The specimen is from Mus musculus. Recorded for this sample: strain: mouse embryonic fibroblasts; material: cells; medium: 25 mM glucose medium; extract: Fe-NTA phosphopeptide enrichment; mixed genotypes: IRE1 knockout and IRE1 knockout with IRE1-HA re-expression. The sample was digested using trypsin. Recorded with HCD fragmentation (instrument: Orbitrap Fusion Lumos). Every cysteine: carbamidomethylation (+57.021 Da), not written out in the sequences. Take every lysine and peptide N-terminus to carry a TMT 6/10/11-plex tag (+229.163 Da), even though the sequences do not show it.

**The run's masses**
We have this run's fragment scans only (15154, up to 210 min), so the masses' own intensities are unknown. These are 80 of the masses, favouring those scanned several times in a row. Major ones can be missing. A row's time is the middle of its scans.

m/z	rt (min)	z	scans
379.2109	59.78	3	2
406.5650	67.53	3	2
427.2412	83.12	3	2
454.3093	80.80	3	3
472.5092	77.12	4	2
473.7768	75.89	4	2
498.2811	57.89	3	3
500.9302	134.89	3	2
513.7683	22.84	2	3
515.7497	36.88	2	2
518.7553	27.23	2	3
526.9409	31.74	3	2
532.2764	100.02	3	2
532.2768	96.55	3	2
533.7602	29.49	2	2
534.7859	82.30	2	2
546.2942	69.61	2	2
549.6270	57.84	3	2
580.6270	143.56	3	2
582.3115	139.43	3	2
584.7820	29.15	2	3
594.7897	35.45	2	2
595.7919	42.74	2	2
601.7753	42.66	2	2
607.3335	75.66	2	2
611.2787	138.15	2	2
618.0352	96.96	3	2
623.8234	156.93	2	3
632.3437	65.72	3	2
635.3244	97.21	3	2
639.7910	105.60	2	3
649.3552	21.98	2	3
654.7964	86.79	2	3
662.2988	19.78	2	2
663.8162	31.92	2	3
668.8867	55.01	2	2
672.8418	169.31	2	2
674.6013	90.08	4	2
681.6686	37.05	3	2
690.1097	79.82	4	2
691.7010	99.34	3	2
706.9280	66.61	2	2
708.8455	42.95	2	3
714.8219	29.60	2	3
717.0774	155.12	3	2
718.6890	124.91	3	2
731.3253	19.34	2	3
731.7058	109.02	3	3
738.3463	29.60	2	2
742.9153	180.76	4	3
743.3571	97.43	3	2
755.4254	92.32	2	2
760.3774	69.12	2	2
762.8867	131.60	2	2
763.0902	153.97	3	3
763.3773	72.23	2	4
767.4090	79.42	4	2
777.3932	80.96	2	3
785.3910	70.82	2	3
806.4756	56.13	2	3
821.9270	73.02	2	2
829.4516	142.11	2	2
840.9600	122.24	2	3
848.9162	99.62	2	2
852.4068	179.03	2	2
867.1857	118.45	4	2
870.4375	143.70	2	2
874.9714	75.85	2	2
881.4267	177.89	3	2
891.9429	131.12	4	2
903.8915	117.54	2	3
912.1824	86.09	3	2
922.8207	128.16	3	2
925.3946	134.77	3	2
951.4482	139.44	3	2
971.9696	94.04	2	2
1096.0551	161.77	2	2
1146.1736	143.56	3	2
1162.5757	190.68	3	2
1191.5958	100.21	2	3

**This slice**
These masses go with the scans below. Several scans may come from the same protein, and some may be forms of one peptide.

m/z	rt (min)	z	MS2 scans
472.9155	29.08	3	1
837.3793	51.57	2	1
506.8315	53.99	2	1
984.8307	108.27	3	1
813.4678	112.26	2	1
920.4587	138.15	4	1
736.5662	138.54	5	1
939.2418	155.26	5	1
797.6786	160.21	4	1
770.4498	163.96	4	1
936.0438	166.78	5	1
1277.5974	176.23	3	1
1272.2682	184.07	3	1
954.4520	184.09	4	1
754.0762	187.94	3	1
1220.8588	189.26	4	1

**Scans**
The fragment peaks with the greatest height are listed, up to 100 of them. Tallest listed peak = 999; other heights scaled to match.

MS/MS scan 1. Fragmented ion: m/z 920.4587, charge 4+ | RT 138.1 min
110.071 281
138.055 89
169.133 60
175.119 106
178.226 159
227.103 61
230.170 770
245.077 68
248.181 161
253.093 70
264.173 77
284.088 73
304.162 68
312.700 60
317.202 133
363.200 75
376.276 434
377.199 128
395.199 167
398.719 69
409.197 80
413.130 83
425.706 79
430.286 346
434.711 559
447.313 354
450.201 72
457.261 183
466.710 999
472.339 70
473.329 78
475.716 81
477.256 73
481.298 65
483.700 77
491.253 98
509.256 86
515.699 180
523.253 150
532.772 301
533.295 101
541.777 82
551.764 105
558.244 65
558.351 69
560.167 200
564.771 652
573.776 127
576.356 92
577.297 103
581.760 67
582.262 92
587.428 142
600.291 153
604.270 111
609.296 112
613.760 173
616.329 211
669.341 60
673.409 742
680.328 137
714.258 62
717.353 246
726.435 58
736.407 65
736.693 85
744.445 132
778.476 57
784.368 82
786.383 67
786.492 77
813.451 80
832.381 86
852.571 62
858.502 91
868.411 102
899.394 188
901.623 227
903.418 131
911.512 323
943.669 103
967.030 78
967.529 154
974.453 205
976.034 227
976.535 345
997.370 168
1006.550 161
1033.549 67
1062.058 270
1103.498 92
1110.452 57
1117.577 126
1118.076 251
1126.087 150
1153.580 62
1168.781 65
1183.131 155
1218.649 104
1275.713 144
Fragment ions: y1+ = 376.276 | y2+ = 447.313 | y3+ = 576.356 | y4+ = 673.409 | y5+ = 786.492 | y9+ = 1275.713 | y12++ = 813.451 | y14++ = 911.512 | y15++ = 976.034 | y16++ = 1033.549 | y17++ = 1062.058 | y18++ = 1126.087 | b1+ = 317.202 | b6++ = 515.699 | y2-NH3+ = 430.286 | y3-H2O+ = 558.351 | y15-H2O++ = 967.030 | y15-NH3++ = 967.529 | y18-NH3++ = 1117.577 | b3-H3PO4+ = 533.295 | b4-H3PO4+ = 680.328 | b5-H3PO4++ = 409.197 | b6-H3PO4++ = 466.710 | b7-H3PO4++ = 523.253 | b8-H3PO4++ = 573.776 | b8-H2O++ = 613.760 | b9-H3PO4++ = 609.296 | imm(H) = 110.071 | intact tag = 230.170 | y15++ isotope = 976.535 | y18-NH3++ isotope = 1118.076
Possible sequences:
1. SFS[+79.9663]M[+15.9949]HDLTAIQGDEPVGHRPYQTLPEAK | 95%
From: Receptor expression-enhancing protein 3 (Reep3, Q99KK1)

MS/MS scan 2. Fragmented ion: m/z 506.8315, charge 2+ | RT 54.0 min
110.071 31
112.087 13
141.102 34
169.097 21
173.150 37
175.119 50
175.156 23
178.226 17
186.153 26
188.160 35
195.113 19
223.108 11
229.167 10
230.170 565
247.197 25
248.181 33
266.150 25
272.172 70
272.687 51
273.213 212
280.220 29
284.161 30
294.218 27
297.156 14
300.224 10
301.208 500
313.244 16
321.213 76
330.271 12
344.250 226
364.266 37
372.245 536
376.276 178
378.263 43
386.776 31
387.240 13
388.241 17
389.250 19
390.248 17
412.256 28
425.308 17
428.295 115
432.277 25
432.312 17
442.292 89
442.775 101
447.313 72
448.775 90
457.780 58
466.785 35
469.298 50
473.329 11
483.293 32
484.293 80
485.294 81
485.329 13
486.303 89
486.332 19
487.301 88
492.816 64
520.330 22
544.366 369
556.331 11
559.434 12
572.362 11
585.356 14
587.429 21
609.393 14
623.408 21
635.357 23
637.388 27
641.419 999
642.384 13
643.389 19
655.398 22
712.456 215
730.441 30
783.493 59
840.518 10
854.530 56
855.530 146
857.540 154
Fragment ions: none
Possible sequences: no peptide assigned

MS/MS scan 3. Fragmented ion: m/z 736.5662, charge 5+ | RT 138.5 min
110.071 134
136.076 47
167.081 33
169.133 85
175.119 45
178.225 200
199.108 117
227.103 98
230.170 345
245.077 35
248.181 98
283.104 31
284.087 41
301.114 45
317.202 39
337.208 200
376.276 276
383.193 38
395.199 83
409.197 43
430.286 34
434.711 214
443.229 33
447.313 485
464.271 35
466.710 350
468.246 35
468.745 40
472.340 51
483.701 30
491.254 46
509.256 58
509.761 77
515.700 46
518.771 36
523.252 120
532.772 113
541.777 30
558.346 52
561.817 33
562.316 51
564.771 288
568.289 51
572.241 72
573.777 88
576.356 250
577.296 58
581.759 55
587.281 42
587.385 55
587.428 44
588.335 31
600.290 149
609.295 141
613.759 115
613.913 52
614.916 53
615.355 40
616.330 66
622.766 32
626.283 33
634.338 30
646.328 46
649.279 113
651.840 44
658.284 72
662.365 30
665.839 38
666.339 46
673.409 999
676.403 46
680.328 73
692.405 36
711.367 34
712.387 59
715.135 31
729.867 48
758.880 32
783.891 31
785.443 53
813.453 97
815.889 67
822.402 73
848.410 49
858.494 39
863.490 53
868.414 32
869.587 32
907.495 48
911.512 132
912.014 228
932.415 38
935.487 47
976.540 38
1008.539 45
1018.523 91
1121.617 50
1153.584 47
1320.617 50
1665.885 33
Same neutral mass as scan 1, in a different charge state and at about the same time. Shared peaks include scan 1's b1+, b6++, y1+, y2+, y3+, y4+, y12++ and y14++.
Fragment ions: y1+ = 376.276 | y2+ = 447.313 | y3+ = 576.356 | y4+ = 673.409 | y4++ = 337.208 | y12++ = 813.453 | y14++ = 911.512 | b1+ = 317.202 | b2+ = 464.271 | b6++ = 515.700 | b7++ = 572.241 | b8++ = 622.766 | b9++ = 658.284 | y2-NH3+ = 430.286 | y3-H2O+ = 558.346 | b4-H3PO4+ = 680.328 | b5-H3PO4++ = 409.197 | b6-H3PO4+ = 932.415 | b6-H3PO4++ = 466.710 | b7-H3PO4++ = 523.252 | b8-H3PO4++ = 573.777 | b8-H2O++ = 613.759 | b9-H3PO4++ = 609.295 | b9-H2O++ = 649.279 | b10-H3PO4++ = 665.839 | b11-H3PO4++ = 729.867 | b13-H3PO4++ = 815.889 | int(EP-CO) = 199.108 | int(EP) = 227.103 | int(DE) = 245.077 | int(QGD) = 301.114 | int(EPVG) = 383.193 | imm(H) = 110.071 | imm(Y) = 136.076 | intact tag = 230.170 | b10-H3PO4++ isotope = 666.339 | y14++ isotope = 912.014
Possible sequences:
1. SFS[+79.9663]M[+15.9949]HDLTAIQGDEPVGHRPYQTLPEAK | 98%
From: Receptor expression-enhancing protein 3 (Reep3, Q99KK1)

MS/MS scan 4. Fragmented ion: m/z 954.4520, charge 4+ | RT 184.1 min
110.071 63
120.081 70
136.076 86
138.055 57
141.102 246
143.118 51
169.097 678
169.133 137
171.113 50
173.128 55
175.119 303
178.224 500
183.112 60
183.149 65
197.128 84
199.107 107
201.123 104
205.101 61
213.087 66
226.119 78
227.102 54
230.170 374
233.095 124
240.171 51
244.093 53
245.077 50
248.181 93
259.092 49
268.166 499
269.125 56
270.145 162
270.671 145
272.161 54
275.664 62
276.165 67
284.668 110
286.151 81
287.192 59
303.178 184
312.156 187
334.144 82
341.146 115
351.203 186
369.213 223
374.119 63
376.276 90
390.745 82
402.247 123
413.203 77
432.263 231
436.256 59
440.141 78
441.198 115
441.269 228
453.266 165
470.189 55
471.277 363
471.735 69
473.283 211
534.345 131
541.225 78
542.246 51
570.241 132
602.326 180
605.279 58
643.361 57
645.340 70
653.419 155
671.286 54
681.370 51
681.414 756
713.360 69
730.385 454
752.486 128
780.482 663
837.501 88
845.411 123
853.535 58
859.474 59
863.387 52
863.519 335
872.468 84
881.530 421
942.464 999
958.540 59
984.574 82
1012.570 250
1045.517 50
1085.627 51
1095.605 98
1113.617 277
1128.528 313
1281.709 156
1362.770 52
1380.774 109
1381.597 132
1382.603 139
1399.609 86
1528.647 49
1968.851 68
Fragment ions: y1+ = 175.119 | y2+ = 303.178 | y3+ = 402.247 | y4+ = 473.283 | y5+ = 602.326 | y6+ = 730.385 | y7+ = 845.411 | y8+ = 942.464 | y8++ = 471.735 | y10+ = 1128.528 | b1+ = 287.192 | b3+ = 471.277 | b5+ = 681.414 | b6+ = 780.482 | b7+ = 881.530 | b8+ = 1012.570 | b9+ = 1113.617 | b11+ = 1281.709 | b12+ = 1380.774 | y2-NH3+ = 286.151 | y6-NH3+ = 713.360 | y13-H3PO4+ = 1399.609 | y14-H3PO4+ = 1528.647 | y18-H3PO4+ = 1968.851 | b3-H2O+ = 453.266 | b7-H2O+ = 863.519 | b9-H2O+ = 1095.605 | b12-H2O+ = 1362.770 | a5+ = 653.419 | a6+ = 752.486 | a7+ = 853.535 | a8+ = 984.574 | a9+ = 1085.627 | int(PA-CO) = 141.102 | int(AV-CO) = 143.118 | int(PA) = 169.097 | int(VP-CO) = 169.133 | int(AV) = 171.113 | int(VT-CO) = 173.128 | int(VT-H2O) = 183.112 | int(VP) = 197.128 | int(TP) = 199.107 | int(VT) = 201.123 | int(TM-CO) = 205.101 | int(PD) = 213.087 | int(EP) = 227.102 | int(TM) = 233.095 | int(DQ) = 244.093 | int(DE) = 245.077 | int(EE) = 259.092 | int(PAV) = 268.166 | int(TPA) = 270.145 | int(AVT) = 272.161 | int(PVD) = 312.156 | int(TMT) = 334.144 | int(PDQ) = 341.146 | int(TPAV) = 369.213 | int(DEE) = 374.119 | int(TPVD) = 413.203 | int(PAVPA) = 436.256 | int(PVDE) = 441.198 | int(EPDQ) = 470.189 | int(PDQEA) = 541.225 | int(PVDEE) = 570.241 | intact tag = 230.170
Possible sequences:
1. GPSPLVTMTPAVPAVTPVDEESS[+79.9663]DGEPDQEAVQR | 45%
2. GPSPLVTMTPAVPAVTPVDEES[+79.9663]SDGEPDQEAVQR | 40%
3. GPSPLVTMTPAVPAVT[+79.9663]PVDEESSDGEPDQEAVQR | 10%
These differ only in where the modification sits.
From: Serine/threonine-protein kinase SIK3 (Sik3, Q6P4S6)

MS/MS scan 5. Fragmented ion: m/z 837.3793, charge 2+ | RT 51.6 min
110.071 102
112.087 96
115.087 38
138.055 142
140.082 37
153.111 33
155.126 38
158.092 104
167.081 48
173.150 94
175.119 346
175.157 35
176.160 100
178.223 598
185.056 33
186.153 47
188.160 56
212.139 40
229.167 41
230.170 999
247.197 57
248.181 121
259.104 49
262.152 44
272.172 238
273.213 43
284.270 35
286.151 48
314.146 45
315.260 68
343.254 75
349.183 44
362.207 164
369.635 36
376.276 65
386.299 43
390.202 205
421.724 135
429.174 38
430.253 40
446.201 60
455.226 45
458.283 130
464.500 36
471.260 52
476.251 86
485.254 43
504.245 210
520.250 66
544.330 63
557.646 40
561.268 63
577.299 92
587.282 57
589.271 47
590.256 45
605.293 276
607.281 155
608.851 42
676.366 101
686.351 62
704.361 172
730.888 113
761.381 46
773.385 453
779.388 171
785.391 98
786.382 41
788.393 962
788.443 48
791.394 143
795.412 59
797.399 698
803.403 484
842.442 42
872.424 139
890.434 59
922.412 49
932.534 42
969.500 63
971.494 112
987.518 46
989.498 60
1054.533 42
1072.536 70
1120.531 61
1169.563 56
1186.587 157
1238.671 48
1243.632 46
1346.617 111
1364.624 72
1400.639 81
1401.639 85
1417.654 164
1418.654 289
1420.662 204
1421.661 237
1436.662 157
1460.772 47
Fragment ions: y1+ = 175.119 | y2+ = 262.152 | y3+ = 349.183 | y5+ = 520.250 | y6+ = 607.281 | y8+ = 803.403 | b1+ = 390.202 | b2+ = 504.245 | b3+ = 605.293 | b4+ = 704.361 | y1-NH3+ = 158.092 | y4-NH3+ = 446.201 | y6-H2O+ = 589.271 | y6-NH3+ = 590.256 | y8-H2O+ = 785.391 | y8-NH3+ = 786.382 | y9-H3PO4+ = 872.424 | y10-H3PO4+ = 971.494 | y11-H3PO4+ = 1072.536 | y12-H3PO4+ = 1186.587 | b3-H2O+ = 587.282 | b4-H2O+ = 686.351 | b5-H3PO4+ = 773.385 | b7-H3PO4+ = 969.500 | a1+ = 362.207 | a2+ = 476.251 | a3+ = 577.299 | a4+ = 676.366 | precursor-H3PO4++ = 788.393 | int(SGN) = 259.104 | int(PVSGN) = 455.226 | imm(R-NH3) = 112.087 | intact tag = 230.170
Possible sequences:
1. CNTVS[+79.9663]PVSGNSSR | 99%
From: Spindle and centriole-associated protein 1 (Spice1, Q8C804)

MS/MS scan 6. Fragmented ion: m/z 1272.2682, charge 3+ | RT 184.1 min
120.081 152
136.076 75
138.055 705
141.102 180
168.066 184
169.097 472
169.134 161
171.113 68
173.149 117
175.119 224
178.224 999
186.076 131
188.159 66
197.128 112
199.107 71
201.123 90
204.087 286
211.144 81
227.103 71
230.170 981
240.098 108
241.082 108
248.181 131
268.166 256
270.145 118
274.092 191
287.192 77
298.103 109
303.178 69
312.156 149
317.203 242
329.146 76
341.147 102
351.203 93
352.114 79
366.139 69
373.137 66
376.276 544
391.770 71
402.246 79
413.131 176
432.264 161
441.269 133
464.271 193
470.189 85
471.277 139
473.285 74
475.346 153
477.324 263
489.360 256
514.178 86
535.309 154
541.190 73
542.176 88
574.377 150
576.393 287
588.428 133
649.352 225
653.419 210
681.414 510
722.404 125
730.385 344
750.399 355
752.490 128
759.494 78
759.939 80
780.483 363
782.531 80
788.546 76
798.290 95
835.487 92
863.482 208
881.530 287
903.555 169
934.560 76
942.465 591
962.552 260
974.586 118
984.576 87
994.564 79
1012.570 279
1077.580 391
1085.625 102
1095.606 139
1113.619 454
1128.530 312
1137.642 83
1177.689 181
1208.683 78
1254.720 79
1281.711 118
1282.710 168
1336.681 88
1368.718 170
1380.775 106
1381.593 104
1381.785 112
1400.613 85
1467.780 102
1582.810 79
Fragment ions: y1+ = 175.119 | y2+ = 303.178 | y3+ = 402.246 | y4+ = 473.285 | y6+ = 730.385 | y8+ = 942.465 | y10+ = 1128.530 | b1+ = 287.192 | b3+ = 471.277 | b5+ = 681.414 | b6+ = 780.483 | b7+ = 881.530 | b8+ = 1012.570 | b9+ = 1113.619 | b11+ = 1281.711 | b12+ = 1380.775 | b8-H2O+ = 994.564 | b9-H2O+ = 1095.606 | a5+ = 653.419 | a6+ = 752.490 | a8+ = 984.576 | a9+ = 1085.625 | int(PAV) = 268.166 | int(TPA) = 270.145 | int(PVD) = 312.156 | int(QEA) = 329.146 | int(PDQ) = 341.147 | int(DQE) = 373.137 | int(EPDQ) = 470.189 | intact tag = 230.170 | b11+ isotope = 1282.710 | b12+ isotope = 1381.785
Possible sequences:
1. GPSPLVTMTPAVPAVT[+79.9663]PVDEESSDGEPDQEAVQR | 45%
2. GPSPLVTMTPAVPAVTPVDEESS[+79.9663]DGEPDQEAVQR | 25%
3. GPSPLVTMTPAVPAVTPVDEES[+79.9663]SDGEPDQEAVQR | 20%
These differ only in where the modification sits.
From: Serine/threonine-protein kinase SIK3 (Sik3, Q6P4S6)

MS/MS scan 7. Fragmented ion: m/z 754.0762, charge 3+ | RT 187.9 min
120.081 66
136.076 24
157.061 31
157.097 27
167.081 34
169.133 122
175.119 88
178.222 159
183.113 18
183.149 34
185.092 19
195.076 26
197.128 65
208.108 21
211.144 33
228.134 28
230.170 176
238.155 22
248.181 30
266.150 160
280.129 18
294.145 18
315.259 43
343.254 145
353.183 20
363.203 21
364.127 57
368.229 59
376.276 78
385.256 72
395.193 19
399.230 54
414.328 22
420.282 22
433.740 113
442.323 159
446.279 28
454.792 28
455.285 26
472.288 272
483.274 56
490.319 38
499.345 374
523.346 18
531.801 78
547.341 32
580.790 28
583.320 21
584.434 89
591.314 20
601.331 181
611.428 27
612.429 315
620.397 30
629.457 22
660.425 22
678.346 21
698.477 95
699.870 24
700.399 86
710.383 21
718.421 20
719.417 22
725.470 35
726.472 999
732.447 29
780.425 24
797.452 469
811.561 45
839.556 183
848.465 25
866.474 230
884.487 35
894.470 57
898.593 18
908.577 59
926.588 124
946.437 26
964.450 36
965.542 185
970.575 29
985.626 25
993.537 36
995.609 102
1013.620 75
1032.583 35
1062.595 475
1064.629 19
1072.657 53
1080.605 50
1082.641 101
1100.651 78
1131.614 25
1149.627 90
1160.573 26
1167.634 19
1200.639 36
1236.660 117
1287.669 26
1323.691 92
Fragment ions: y1+ = 175.119 | y3+ = 385.256 | y4+ = 472.288 | y5+ = 601.331 | y6+ = 700.399 | y7+ = 797.452 | y7++ = 399.230 | y8+ = 964.450 | y10+ = 1160.573 | y10++ = 580.790 | b1+ = 343.254 | b2+ = 442.323 | b3+ = 499.345 | b4+ = 612.429 | b5+ = 726.472 | b6+ = 839.556 | b7+ = 926.588 | b8+ = 1013.620 | b9+ = 1100.651 | y3-NH3+ = 368.229 | y4-NH3++ = 228.134 | y5-H2O+ = 583.320 | y7-NH3+ = 780.425 | y8-H3PO4+ = 866.474 | y8-H2O+ = 946.437 | y8-H3PO4++ = 433.740 | y9-H3PO4+ = 965.542 | y9-H3PO4++ = 483.274 | y10-H3PO4+ = 1062.595 | y10-H3PO4++ = 531.801 | y11-H3PO4+ = 1149.627 | y12-H3PO4+ = 1236.660 | y13-H3PO4+ = 1323.691 | b7-H2O+ = 908.577 | b8-H2O+ = 995.609 | b9-H2O+ = 1082.641 | a1+ = 315.259 | a2+ = 414.328 | a4+ = 584.434 | a5+ = 698.477 | a6+ = 811.561 | a7+ = 898.593 | a8+ = 985.626 | a9+ = 1072.657 | int(VG) = 157.097 | int(SP-H2O) = 167.081 | int(PV-CO) = 169.133 | int(PL-CO) = 183.149 | int(SP) = 185.092 | int(PV) = 197.128 | int(PL) = 211.144 | int(PVS[+79.9663]) = 364.127 | intact tag = 230.170
Possible sequences:
1. LVGLNLSSSPVS[+79.9663]PVESPLR | 99%
From: Spindle and centriole-associated protein 1 (Spice1, Q8C804)

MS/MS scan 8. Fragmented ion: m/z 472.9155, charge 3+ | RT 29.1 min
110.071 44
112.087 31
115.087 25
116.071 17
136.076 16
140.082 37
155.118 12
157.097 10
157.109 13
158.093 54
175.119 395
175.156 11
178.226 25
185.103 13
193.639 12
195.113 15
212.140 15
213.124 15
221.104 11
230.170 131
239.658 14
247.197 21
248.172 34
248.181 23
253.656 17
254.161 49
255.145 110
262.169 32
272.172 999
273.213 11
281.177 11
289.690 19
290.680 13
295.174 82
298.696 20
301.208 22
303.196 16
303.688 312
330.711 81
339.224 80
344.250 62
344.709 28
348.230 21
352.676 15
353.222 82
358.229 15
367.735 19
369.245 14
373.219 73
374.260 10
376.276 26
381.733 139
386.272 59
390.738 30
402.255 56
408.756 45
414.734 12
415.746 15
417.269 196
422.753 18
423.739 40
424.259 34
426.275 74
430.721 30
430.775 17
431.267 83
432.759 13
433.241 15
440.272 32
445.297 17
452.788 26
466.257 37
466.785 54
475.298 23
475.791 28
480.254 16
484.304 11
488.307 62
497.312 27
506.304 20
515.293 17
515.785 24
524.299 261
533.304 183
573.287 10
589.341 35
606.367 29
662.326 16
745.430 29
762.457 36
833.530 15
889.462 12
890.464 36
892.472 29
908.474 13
Fragment ions: y1+ = 175.119 | y2+ = 272.172 | b1+ = 386.272 | b1++ = 193.639 | b2++ = 262.169 | b3++ = 352.676 | b5++ = 430.721 | b6++ = 480.254 | b8++ = 573.287 | y1-H2O+ = 157.109 | y1-NH3+ = 158.093 | y2-H2O+ = 254.161 | y2-NH3+ = 255.145 | b2-NH3+ = 506.304 | b2-NH3++ = 253.656 | b3-H3PO4+ = 606.367 | b3-H3PO4++ = 303.688 | b4-H3PO4++ = 353.222 | b5-H3PO4+ = 762.457 | b5-H3PO4++ = 381.733 | b6-H3PO4++ = 431.267 | b7-H3PO4++ = 466.785 | b8-H3PO4++ = 524.299 | int(VG) = 157.097 | imm(H) = 110.071 | imm(R-NH3) = 112.087 | intact tag = 230.170
Possible sequences:
1. RHT[+79.9663]VGVADPR | 99%
From: Serine/threonine-protein kinase SIK3 (Sik3, Q6P4S6)

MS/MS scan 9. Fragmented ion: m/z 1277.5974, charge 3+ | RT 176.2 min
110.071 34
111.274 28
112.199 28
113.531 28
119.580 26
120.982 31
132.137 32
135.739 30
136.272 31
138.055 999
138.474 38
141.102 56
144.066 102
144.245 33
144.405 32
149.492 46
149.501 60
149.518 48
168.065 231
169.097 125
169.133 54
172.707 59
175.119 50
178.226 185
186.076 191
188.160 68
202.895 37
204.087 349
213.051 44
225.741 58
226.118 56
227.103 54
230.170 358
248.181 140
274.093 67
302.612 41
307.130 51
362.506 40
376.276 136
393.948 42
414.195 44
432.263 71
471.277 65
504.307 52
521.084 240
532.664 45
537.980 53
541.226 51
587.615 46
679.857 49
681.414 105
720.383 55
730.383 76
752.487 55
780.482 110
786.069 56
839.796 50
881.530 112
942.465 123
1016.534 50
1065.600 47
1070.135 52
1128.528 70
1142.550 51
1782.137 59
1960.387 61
Fragment ions: y1+ = 175.119 | y6+ = 730.383 | y8+ = 942.465 | y10+ = 1128.528 | b3+ = 471.277 | b5+ = 681.414 | b6+ = 780.482 | b7+ = 881.530 | a6+ = 752.487 | intact tag = 230.170
Possible sequences:
1. GPSPLVTM[+15.9949]T[+79.9663]PAVPAVTPVDEESSDGEPDQEAVQR | 25%
2. GPSPLVTM[+15.9949]TPAVPAVT[+79.9663]PVDEESSDGEPDQEAVQR | 15%
3. GPSPLVTM[+15.9949]TPAVPAVTPVDEESS[+79.9663]DGEPDQEAVQR | 10%
4. GPSPLVTM[+15.9949]TPAVPAVTPVDEES[+79.9663]SDGEPDQEAVQR | 10%
5. something else | 40%
These differ only in where the modification sits.
From: Serine/threonine-protein kinase SIK3 (Sik3, Q6P4S6), if the peptide is right

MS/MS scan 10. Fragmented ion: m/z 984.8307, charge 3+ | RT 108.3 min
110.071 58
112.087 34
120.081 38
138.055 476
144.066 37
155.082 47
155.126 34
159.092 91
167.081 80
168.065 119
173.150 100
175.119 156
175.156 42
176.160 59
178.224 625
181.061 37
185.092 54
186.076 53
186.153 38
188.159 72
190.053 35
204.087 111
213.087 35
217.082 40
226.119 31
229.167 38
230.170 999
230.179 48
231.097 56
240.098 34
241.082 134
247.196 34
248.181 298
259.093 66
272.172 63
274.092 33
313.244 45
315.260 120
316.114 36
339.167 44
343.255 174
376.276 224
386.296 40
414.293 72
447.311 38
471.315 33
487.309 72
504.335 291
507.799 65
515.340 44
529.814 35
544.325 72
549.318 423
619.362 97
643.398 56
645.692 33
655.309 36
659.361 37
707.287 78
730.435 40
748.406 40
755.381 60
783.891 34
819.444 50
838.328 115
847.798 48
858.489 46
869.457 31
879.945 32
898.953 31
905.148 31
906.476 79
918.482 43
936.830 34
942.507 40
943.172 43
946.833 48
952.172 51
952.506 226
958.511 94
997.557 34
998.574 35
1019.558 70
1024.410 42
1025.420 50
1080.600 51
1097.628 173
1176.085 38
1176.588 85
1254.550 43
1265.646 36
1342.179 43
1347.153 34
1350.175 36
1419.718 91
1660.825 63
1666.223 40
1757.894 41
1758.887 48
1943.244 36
Fragment ions: y1+ = 376.276 | y2+ = 504.335 | y3+ = 619.362 | y4+ = 748.406 | y5+ = 819.444 | y6+ = 906.476 | y7+ = 1019.558 | y11+ = 1419.718 | y14+ = 1660.825 | b1+ = 343.255 | b2+ = 414.293 | b3+ = 515.340 | b4+ = 643.398 | b5+ = 730.435 | b6+ = 858.489 | b7++ = 507.799 | y2-NH3+ = 487.309 | b7-NH3+ = 997.557 | b8-H3PO4+ = 1097.628 | b8-H3PO4++ = 549.318 | b16-H3PO4++ = 918.482 | b21-H3PO4++ = 1176.085 | a1+ = 315.260 | a2+ = 386.296 | precursor-H3PO4+++ = 952.172 | int(AED) = 316.114 | int(PPGS) = 339.167 | imm(R-NH3) = 112.087 | intact tag = 230.170 | b21-H3PO4++ isotope = 1176.588
Possible sequences:
1. IATQSQRT[+79.9663]PPGSPSSELSAEDQK | 99%
From: Spindle and centriole-associated protein 1 (Spice1, Q8C804)

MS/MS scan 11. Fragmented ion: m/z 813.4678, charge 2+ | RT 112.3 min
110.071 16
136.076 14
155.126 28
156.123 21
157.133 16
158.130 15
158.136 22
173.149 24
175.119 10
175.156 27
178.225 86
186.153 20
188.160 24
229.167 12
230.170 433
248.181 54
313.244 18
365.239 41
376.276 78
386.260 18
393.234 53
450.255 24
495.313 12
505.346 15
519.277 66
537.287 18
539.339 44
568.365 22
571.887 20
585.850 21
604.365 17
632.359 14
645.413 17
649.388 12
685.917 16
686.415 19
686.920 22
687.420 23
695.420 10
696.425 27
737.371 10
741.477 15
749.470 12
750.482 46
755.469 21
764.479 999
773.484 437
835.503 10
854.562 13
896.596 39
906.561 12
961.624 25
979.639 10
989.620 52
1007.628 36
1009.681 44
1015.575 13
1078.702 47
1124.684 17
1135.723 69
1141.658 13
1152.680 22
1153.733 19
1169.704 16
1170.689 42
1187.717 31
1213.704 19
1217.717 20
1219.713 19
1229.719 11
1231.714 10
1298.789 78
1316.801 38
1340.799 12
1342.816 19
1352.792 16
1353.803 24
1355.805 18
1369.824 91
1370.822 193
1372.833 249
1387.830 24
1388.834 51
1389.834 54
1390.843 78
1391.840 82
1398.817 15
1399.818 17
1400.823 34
Fragment ions: y1+ = 376.276 | y2+ = 539.339 | y3+ = 896.596 | y4+ = 1009.681 | y4++ = 505.346 | b1+ = 393.234 | b2+ = 450.255 | y5-H3PO4+ = 1078.702 | y6-H3PO4+ = 1135.723 | y6-H3PO4++ = 568.365 | b3-H3PO4+ = 519.277 | b4-H3PO4+ = 632.359 | b5-H3PO4+ = 989.620 | b5-H3PO4++ = 495.313 | b6-H3PO4+ = 1152.680 | a1+ = 365.239 | precursor-H3PO4++ = 764.479 | imm(Y) = 136.076 | intact tag = 230.170
Possible sequences:
1. YGS[+79.9663]LKYK | 99%
From: Receptor expression-enhancing protein 3 (Reep3, Q99KK1)

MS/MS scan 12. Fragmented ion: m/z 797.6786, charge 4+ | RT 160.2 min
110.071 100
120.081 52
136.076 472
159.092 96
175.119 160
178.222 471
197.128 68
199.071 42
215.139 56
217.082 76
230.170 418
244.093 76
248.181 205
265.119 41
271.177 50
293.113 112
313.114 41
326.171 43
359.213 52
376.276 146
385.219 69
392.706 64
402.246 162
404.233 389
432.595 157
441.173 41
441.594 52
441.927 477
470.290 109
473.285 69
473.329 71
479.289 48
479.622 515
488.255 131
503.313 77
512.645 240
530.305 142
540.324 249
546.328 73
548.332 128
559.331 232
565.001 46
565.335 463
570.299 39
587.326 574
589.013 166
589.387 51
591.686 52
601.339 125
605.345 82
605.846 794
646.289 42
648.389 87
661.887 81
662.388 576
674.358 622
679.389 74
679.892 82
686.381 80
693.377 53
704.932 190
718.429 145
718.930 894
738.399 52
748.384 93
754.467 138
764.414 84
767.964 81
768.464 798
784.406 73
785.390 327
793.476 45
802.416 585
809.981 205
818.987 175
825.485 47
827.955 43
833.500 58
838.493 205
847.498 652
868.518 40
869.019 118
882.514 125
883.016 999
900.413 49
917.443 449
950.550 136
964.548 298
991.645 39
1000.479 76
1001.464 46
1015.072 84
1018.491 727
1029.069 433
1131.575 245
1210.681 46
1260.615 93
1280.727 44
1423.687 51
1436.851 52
Fragment ions: y1+ = 175.119 | y4+ = 402.246 | y5+ = 473.285 | y6+ = 530.305 | y7+ = 587.326 | y8+ = 674.358 | y9+ = 802.416 | y10+ = 917.443 | y11+ = 1018.491 | y12+ = 1131.575 | y13+ = 1260.615 | y14+ = 1423.687 | b1+ = 359.213 | b2+ = 488.255 | b3+ = 601.339 | b4+ = 738.399 | b5++ = 548.332 | b6+ = 1210.681 | b6++ = 605.846 | b6+++ = 404.233 | b7++ = 662.388 | b7+++ = 441.927 | b8+ = 1436.851 | b8++ = 718.930 | b8+++ = 479.622 | b9++ = 768.464 | b9+++ = 512.645 | b10++ = 818.987 | b10+++ = 546.328 | b11++ = 847.498 | b11+++ = 565.335 | b12++ = 883.016 | b12+++ = 589.013 | b13++ = 964.548 | b14++ = 1029.069 | b14+++ = 686.381 | y2-NH3+ = 271.177 | y4-NH3+ = 385.219 | y7-NH3+ = 570.299 | y9-H2O+ = 784.406 | y9-NH3+ = 785.390 | y9-H2O++ = 392.706 | y10-NH3+ = 900.413 | y11-H2O+ = 1000.479 | y11-NH3+ = 1001.464 | b10-H2O++ = 809.981 | b11-H2O++ = 838.493 | int(IT-H2O) = 197.128 | int(TD-H2O) = 199.071 | int(IT) = 215.139 | int(TD) = 217.082 | int(DQ) = 244.093 | int(YE-CO) = 265.119 | int(YE) = 293.113 | imm(H) = 110.071 | imm(Y) = 136.076 | intact tag = 230.170
Possible sequences:
1. EEIHKDLLVTGAYEITDQSGGAGGLR | 99%
From: Transmembrane emp24 domain-containing protein 10 (Tmed10, Q9D1D4)

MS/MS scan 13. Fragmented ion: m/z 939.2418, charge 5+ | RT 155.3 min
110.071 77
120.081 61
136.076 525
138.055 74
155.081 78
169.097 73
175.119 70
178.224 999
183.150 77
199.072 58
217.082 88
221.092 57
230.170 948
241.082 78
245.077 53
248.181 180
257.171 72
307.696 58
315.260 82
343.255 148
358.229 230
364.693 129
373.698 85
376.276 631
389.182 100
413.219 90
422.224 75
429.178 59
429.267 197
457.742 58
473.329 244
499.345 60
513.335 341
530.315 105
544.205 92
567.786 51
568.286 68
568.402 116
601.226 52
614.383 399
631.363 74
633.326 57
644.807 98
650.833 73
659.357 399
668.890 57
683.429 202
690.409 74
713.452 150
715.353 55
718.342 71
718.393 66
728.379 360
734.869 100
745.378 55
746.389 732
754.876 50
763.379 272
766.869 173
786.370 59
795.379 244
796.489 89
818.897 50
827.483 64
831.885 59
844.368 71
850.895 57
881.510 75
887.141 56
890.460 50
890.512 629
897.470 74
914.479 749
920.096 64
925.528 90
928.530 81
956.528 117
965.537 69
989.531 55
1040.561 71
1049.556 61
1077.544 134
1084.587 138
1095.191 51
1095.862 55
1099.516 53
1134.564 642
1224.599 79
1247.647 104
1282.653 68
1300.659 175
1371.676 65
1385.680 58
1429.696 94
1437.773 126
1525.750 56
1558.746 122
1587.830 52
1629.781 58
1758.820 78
Fragment ions: y1+ = 376.276 | y2+ = 513.335 | y2++ = 257.171 | y3+ = 614.383 | y3++ = 307.696 | y4+ = 713.452 | y6+ = 989.531 | y12++ = 844.368 | b1+ = 358.229 | b2+ = 429.267 | b3+ = 530.315 | b4+ = 659.357 | b5+ = 746.389 | b7+ = 914.479 | b8+ = 1077.544 | b9+ = 1134.564 | b10+ = 1247.647 | b14++ = 965.537 | y5-CH4SO+ = 796.489 | y6-CH4SO+ = 925.528 | y7-CH4SO+ = 1040.561 | y9-H3PO4++ = 644.807 | y10-H3PO4++ = 718.342 | y11-H3PO4++ = 766.869 | y12-H3PO4++ = 795.379 | b5-H2O+ = 728.379 | b14-H2O++ = 956.528 | a4+ = 631.363 | a5+ = 718.393 | int(GP) = 155.081 | int(PA) = 169.097 | int(ES-H2O) = 199.072 | int(ES) = 217.082 | int(YG) = 221.092 | int(DE) = 245.077 | int(PAYG) = 389.182 | int(PLK) = 568.402 | int(PLKD) = 683.429 | int(PLKDGS) = 827.483 | imm(H) = 110.071 | imm(F) = 120.081 | imm(Y) = 136.076 | intact tag = 230.170
Possible sequences:
1. QATESPAYGIPLKDGSEQTDEEAEGPFS[+79.9663]DDEM[+15.9949]VTHK | 99%
From: Receptor expression-enhancing protein 3 (Reep3, Q99KK1)

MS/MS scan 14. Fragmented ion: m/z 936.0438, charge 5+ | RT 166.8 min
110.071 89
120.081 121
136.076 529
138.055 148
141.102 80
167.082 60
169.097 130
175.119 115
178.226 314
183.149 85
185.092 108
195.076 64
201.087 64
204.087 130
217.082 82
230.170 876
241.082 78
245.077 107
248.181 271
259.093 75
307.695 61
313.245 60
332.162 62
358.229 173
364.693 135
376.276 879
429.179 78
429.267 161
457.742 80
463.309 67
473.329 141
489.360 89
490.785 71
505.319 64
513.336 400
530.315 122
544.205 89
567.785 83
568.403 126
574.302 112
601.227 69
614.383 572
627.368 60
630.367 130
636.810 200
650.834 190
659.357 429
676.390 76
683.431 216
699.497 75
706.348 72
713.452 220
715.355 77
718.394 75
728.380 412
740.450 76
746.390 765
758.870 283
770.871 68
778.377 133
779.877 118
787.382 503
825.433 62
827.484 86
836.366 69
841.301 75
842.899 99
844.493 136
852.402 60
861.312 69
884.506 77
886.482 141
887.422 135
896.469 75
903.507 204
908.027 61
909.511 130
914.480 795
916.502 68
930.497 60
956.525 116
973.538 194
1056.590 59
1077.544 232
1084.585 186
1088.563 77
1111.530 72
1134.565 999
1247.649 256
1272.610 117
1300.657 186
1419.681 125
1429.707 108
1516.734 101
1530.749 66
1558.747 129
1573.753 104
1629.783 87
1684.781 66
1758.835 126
Against scan 13, this peptide measures about 15.99 Da lighter. Recurring here: that scan's b8+, b9+, b10+, y1+, y2+, y3+, y3++ and y4+. Shifted by that mass, divided by the ion's charge: scan 13's y6+ to 973.538, y12++ to 836.366.
Fragment ions: y1+ = 376.276 | y2+ = 513.336 | y3+ = 614.383 | y3++ = 307.695 | y4+ = 713.452 | y5+ = 844.493 | y6+ = 973.538 | y7+ = 1088.563 | y12++ = 836.366 | b1+ = 358.229 | b2+ = 429.267 | b3+ = 530.315 | b4+ = 659.357 | b5+ = 746.390 | b7+ = 914.480 | b8+ = 1077.544 | b9+ = 1134.565 | b10+ = 1247.649 | b13++ = 908.027 | y9-H3PO4+ = 1272.610 | y9-H3PO4++ = 636.810 | y10-H3PO4+ = 1419.681 | y11-H3PO4+ = 1516.734 | y11-H3PO4++ = 758.870 | y12-H3PO4+ = 1573.753 | y12-H3PO4++ = 787.382 | y14-H3PO4++ = 887.422 | b5-H2O+ = 728.380 | b6-H2O+ = 825.433 | b7-H2O+ = 896.469 | b23-H2O++ = 1429.707 | a5+ = 718.394 | a7+ = 886.482 | int(PA-CO) = 141.102 | int(SP-H2O) = 167.082 | int(PA) = 169.097 | int(SP) = 185.092 | int(EA) = 201.087 | int(ES) = 217.082 | int(EE-H2O) = 241.082 | int(DE) = 245.077 | int(EE) = 259.093 | int(PAY) = 332.162 | int(PLK) = 568.403 | int(PLKD) = 683.431 | int(PLKDG) = 740.450 | int(PLKDGS) = 827.484 | imm(H) = 110.071 | imm(F) = 120.081 | imm(Y) = 136.076 | intact tag = 230.170
Possible sequences:
1. QATESPAYGIPLKDGSEQTDEEAEGPFS[+79.9663]DDEMVTHK | 99%
From: Receptor expression-enhancing protein 3 (Reep3, Q99KK1)

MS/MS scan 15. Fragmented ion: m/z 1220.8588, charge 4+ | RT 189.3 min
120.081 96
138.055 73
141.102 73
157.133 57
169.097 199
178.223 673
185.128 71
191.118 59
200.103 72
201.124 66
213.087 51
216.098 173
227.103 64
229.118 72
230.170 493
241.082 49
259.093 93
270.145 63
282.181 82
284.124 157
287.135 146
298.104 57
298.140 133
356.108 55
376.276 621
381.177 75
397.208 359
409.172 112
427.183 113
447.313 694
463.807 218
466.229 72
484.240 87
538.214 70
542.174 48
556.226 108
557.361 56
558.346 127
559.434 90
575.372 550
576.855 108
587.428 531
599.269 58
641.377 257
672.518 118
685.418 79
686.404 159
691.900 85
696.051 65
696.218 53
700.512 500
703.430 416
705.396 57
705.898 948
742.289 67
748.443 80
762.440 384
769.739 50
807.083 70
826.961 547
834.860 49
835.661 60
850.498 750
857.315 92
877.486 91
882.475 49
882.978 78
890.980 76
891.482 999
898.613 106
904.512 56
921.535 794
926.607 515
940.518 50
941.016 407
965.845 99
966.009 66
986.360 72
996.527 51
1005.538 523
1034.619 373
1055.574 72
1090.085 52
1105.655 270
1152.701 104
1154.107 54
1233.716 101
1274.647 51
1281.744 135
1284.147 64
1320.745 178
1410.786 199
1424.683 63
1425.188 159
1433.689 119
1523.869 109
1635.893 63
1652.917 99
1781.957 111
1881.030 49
Fragment ions: y1+ = 376.276 | y2+ = 447.313 | y3+ = 575.372 | y4+ = 703.430 | y5+ = 850.498 | y6+ = 921.535 | y7+ = 1034.619 | y8+ = 1105.655 | y9+ = 1233.716 | y10+ = 1320.745 | y13+ = 1635.893 | b1+ = 587.428 | b2+ = 700.512 | b4+ = 926.607 | b4++ = 463.807 | b6+ = 1152.701 | b6++ = 576.855 | b7+ = 1281.744 | b7++ = 641.377 | b8+ = 1410.786 | b8++ = 705.898 | b9+ = 1523.869 | b9++ = 762.440 | b10+ = 1652.917 | b10++ = 826.961 | b11+ = 1781.957 | b11++ = 891.482 | b12+ = 1881.030 | b12++ = 941.016 | b13++ = 1005.538 | y3-H2O+ = 557.361 | y3-NH3+ = 558.346 | y4-H2O+ = 685.418 | y4-NH3+ = 686.404 | y6-NH3+ = 904.512 | b11-H2O++ = 882.475 | b13-H2O++ = 996.527 | b16-H3PO4++ = 1154.107 | b21-H3PO4++ = 1433.689 | a1+ = 559.434 | a2+ = 672.518 | a4+ = 898.613 | int(PA-CO) = 141.102 | int(AL-CO) = 157.133 | int(PA) = 169.097 | int(AL) = 185.128 | int(QA) = 200.103 | int(SL) = 201.124 | int(DP) = 213.087 | int(SQ) = 216.098 | int(PE) = 227.103 | int(EV) = 229.118 | int(EE-H2O) = 241.082 | int(EE) = 259.093 | int(PAL) = 282.181 | int(DPA) = 284.124 | int(SQA) = 287.135 | int(DPAL) = 397.208 | int(PALDS) = 484.240 | imm(F) = 120.081 | intact tag = 230.170 | b11-H2O++ isotope = 882.978
Possible sequences:
1. KLPEPEEEIEEVEVS[+79.9663]EEEGEDPALDSLSQAIAFQQAK | 98%
From: Zinc finger CCHC-type and RNA-binding motif-containing protein 1 (Zcrb1, Q9CZ96)

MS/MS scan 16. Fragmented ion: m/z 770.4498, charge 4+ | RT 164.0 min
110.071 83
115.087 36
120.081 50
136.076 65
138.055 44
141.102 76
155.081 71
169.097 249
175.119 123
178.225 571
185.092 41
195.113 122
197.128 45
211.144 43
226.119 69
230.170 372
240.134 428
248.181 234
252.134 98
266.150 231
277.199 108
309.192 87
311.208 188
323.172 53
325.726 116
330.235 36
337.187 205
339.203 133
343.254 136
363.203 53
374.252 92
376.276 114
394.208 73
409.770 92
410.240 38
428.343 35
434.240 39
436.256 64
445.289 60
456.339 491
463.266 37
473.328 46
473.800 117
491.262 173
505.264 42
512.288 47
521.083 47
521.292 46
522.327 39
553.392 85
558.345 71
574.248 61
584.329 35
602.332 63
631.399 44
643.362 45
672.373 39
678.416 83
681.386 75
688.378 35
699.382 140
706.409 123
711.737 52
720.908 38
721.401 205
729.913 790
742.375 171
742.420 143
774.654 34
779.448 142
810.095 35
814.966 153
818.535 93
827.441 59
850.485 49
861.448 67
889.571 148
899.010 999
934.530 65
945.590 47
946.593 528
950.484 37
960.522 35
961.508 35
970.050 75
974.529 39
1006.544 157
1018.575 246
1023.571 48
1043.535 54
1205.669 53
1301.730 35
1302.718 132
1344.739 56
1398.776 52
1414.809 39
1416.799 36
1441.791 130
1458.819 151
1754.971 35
Fragment ions: y1+ = 175.119 | y6+ = 602.332 | y7+ = 699.382 | y10+ = 1023.571 | y10++ = 512.288 | y14++ = 681.386 | y15+ = 1458.819 | y15++ = 729.913 | y16++ = 779.448 | y17++ = 814.966 | y18++ = 850.485 | y19++ = 899.010 | y20++ = 934.530 | y21++ = 970.050 | y22++ = 1018.575 | y23+++ = 711.737 | b1+ = 343.254 | b2+ = 456.339 | b3+ = 553.392 | b6+ = 818.535 | b7+ = 889.571 | b8+ = 946.593 | y10-NH3+ = 1006.544 | y14-NH3+ = 1344.739 | y15-NH3+ = 1441.791 | y15-H2O++ = 720.908 | y15-NH3++ = 721.401 | a2+ = 428.343 | int(PA-CO) = 141.102 | int(GP) = 155.081 | int(PA) = 169.097 | int(PP) = 195.113 | int(VP) = 197.128 | int(LP) = 211.144 | int(AGP) = 226.119 | int(PAA) = 240.134 | int(GPP) = 252.134 | int(PPA) = 266.150 | int(AGPP) = 323.172 | int(PPAA) = 337.187 | int(PAAV) = 339.203 | int(PPPA) = 363.203 | int(PPAAG) = 394.208 | int(PPPAA) = 434.240 | int(PAAVP) = 436.256 | int(PPPAAG) = 491.262 | intact tag = 230.170
Possible sequences:
1. LLPPPAAGPPAAPAAVPPAAVPARPTAPASR | 99%
From: Serine/threonine-protein kinase SIK3 (Sik3, Q6P4S6)

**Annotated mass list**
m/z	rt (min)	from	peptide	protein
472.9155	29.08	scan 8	RHT[+79.9663]VGVADPR	Sik3
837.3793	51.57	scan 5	CNTVS[+79.9663]PVSGNSSR	Spice1
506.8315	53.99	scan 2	unlabelled	-
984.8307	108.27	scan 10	IATQSQRT[+79.9663]PPGSPSSELSAEDQK	Spice1
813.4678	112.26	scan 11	YGS[+79.9663]LKYK	Reep3
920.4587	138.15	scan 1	SFS[+79.9663]M[+15.9949]HDLTAIQGDEPVGHRPYQTLPEAK	Reep3
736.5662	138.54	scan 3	SFS[+79.9663]M[+15.9949]HDLTAIQGDEPVGHRPYQTLPEAK	Reep3
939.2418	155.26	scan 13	QATESPAYGIPLKDGSEQTDEEAEGPFS[+79.9663]DDEM[+15.9949]VTHK	Reep3
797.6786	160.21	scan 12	EEIHKDLLVTGAYEITDQSGGAGGLR	Tmed10
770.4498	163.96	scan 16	LLPPPAAGPPAAPAAVPPAAVPARPTAPASR	Sik3
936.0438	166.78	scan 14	QATESPAYGIPLKDGSEQTDEEAEGPFS[+79.9663]DDEMVTHK	Reep3
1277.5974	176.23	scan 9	GPSPLVTM[+15.9949]T[+79.9663]PAVPAVTPVDEESSDGEPDQEAVQR (only a guess)	Sik3, if the peptide is right
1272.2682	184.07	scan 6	GPSPLVTMTPAVPAVT[+79.9663]PVDEESSDGEPDQEAVQR (site uncertain)	Sik3
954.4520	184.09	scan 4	GPSPLVTMTPAVPAVTPVDEESS[+79.9663]DGEPDQEAVQR (site uncertain)	Sik3
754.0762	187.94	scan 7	LVGLNLSSSPVS[+79.9663]PVESPLR	Spice1
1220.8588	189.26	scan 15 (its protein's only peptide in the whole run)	KLPEPEEEIEEVEVS[+79.9663]EEEGEDPALDSLSQAIAFQQAK	Zcrb1 (rests on one peptide)

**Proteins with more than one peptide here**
- Scans 1, 3, 11, 13 and 14: 3 peptides of Receptor expression-enhancing protein 3 (Reep3, Q99KK1). These scans cover residues 150-177, 182-217 and 239-245 of its 254 residues.
- Scans 4, 6, 8 and 16: 3 peptides of Serine/threonine-protein kinase SIK3 (Sik3, Q6P4S6). These scans cover residues 26-56, 467-476 and 570-603 of its 1369 residues. Scan 9 may belong here too.
- Scans 5, 7 and 10: 3 peptides of Spindle and centriole-associated protein 1 (Spice1, Q8C804). These scans cover residues 229-251, 758-776 and 801-813 of its 860 residues.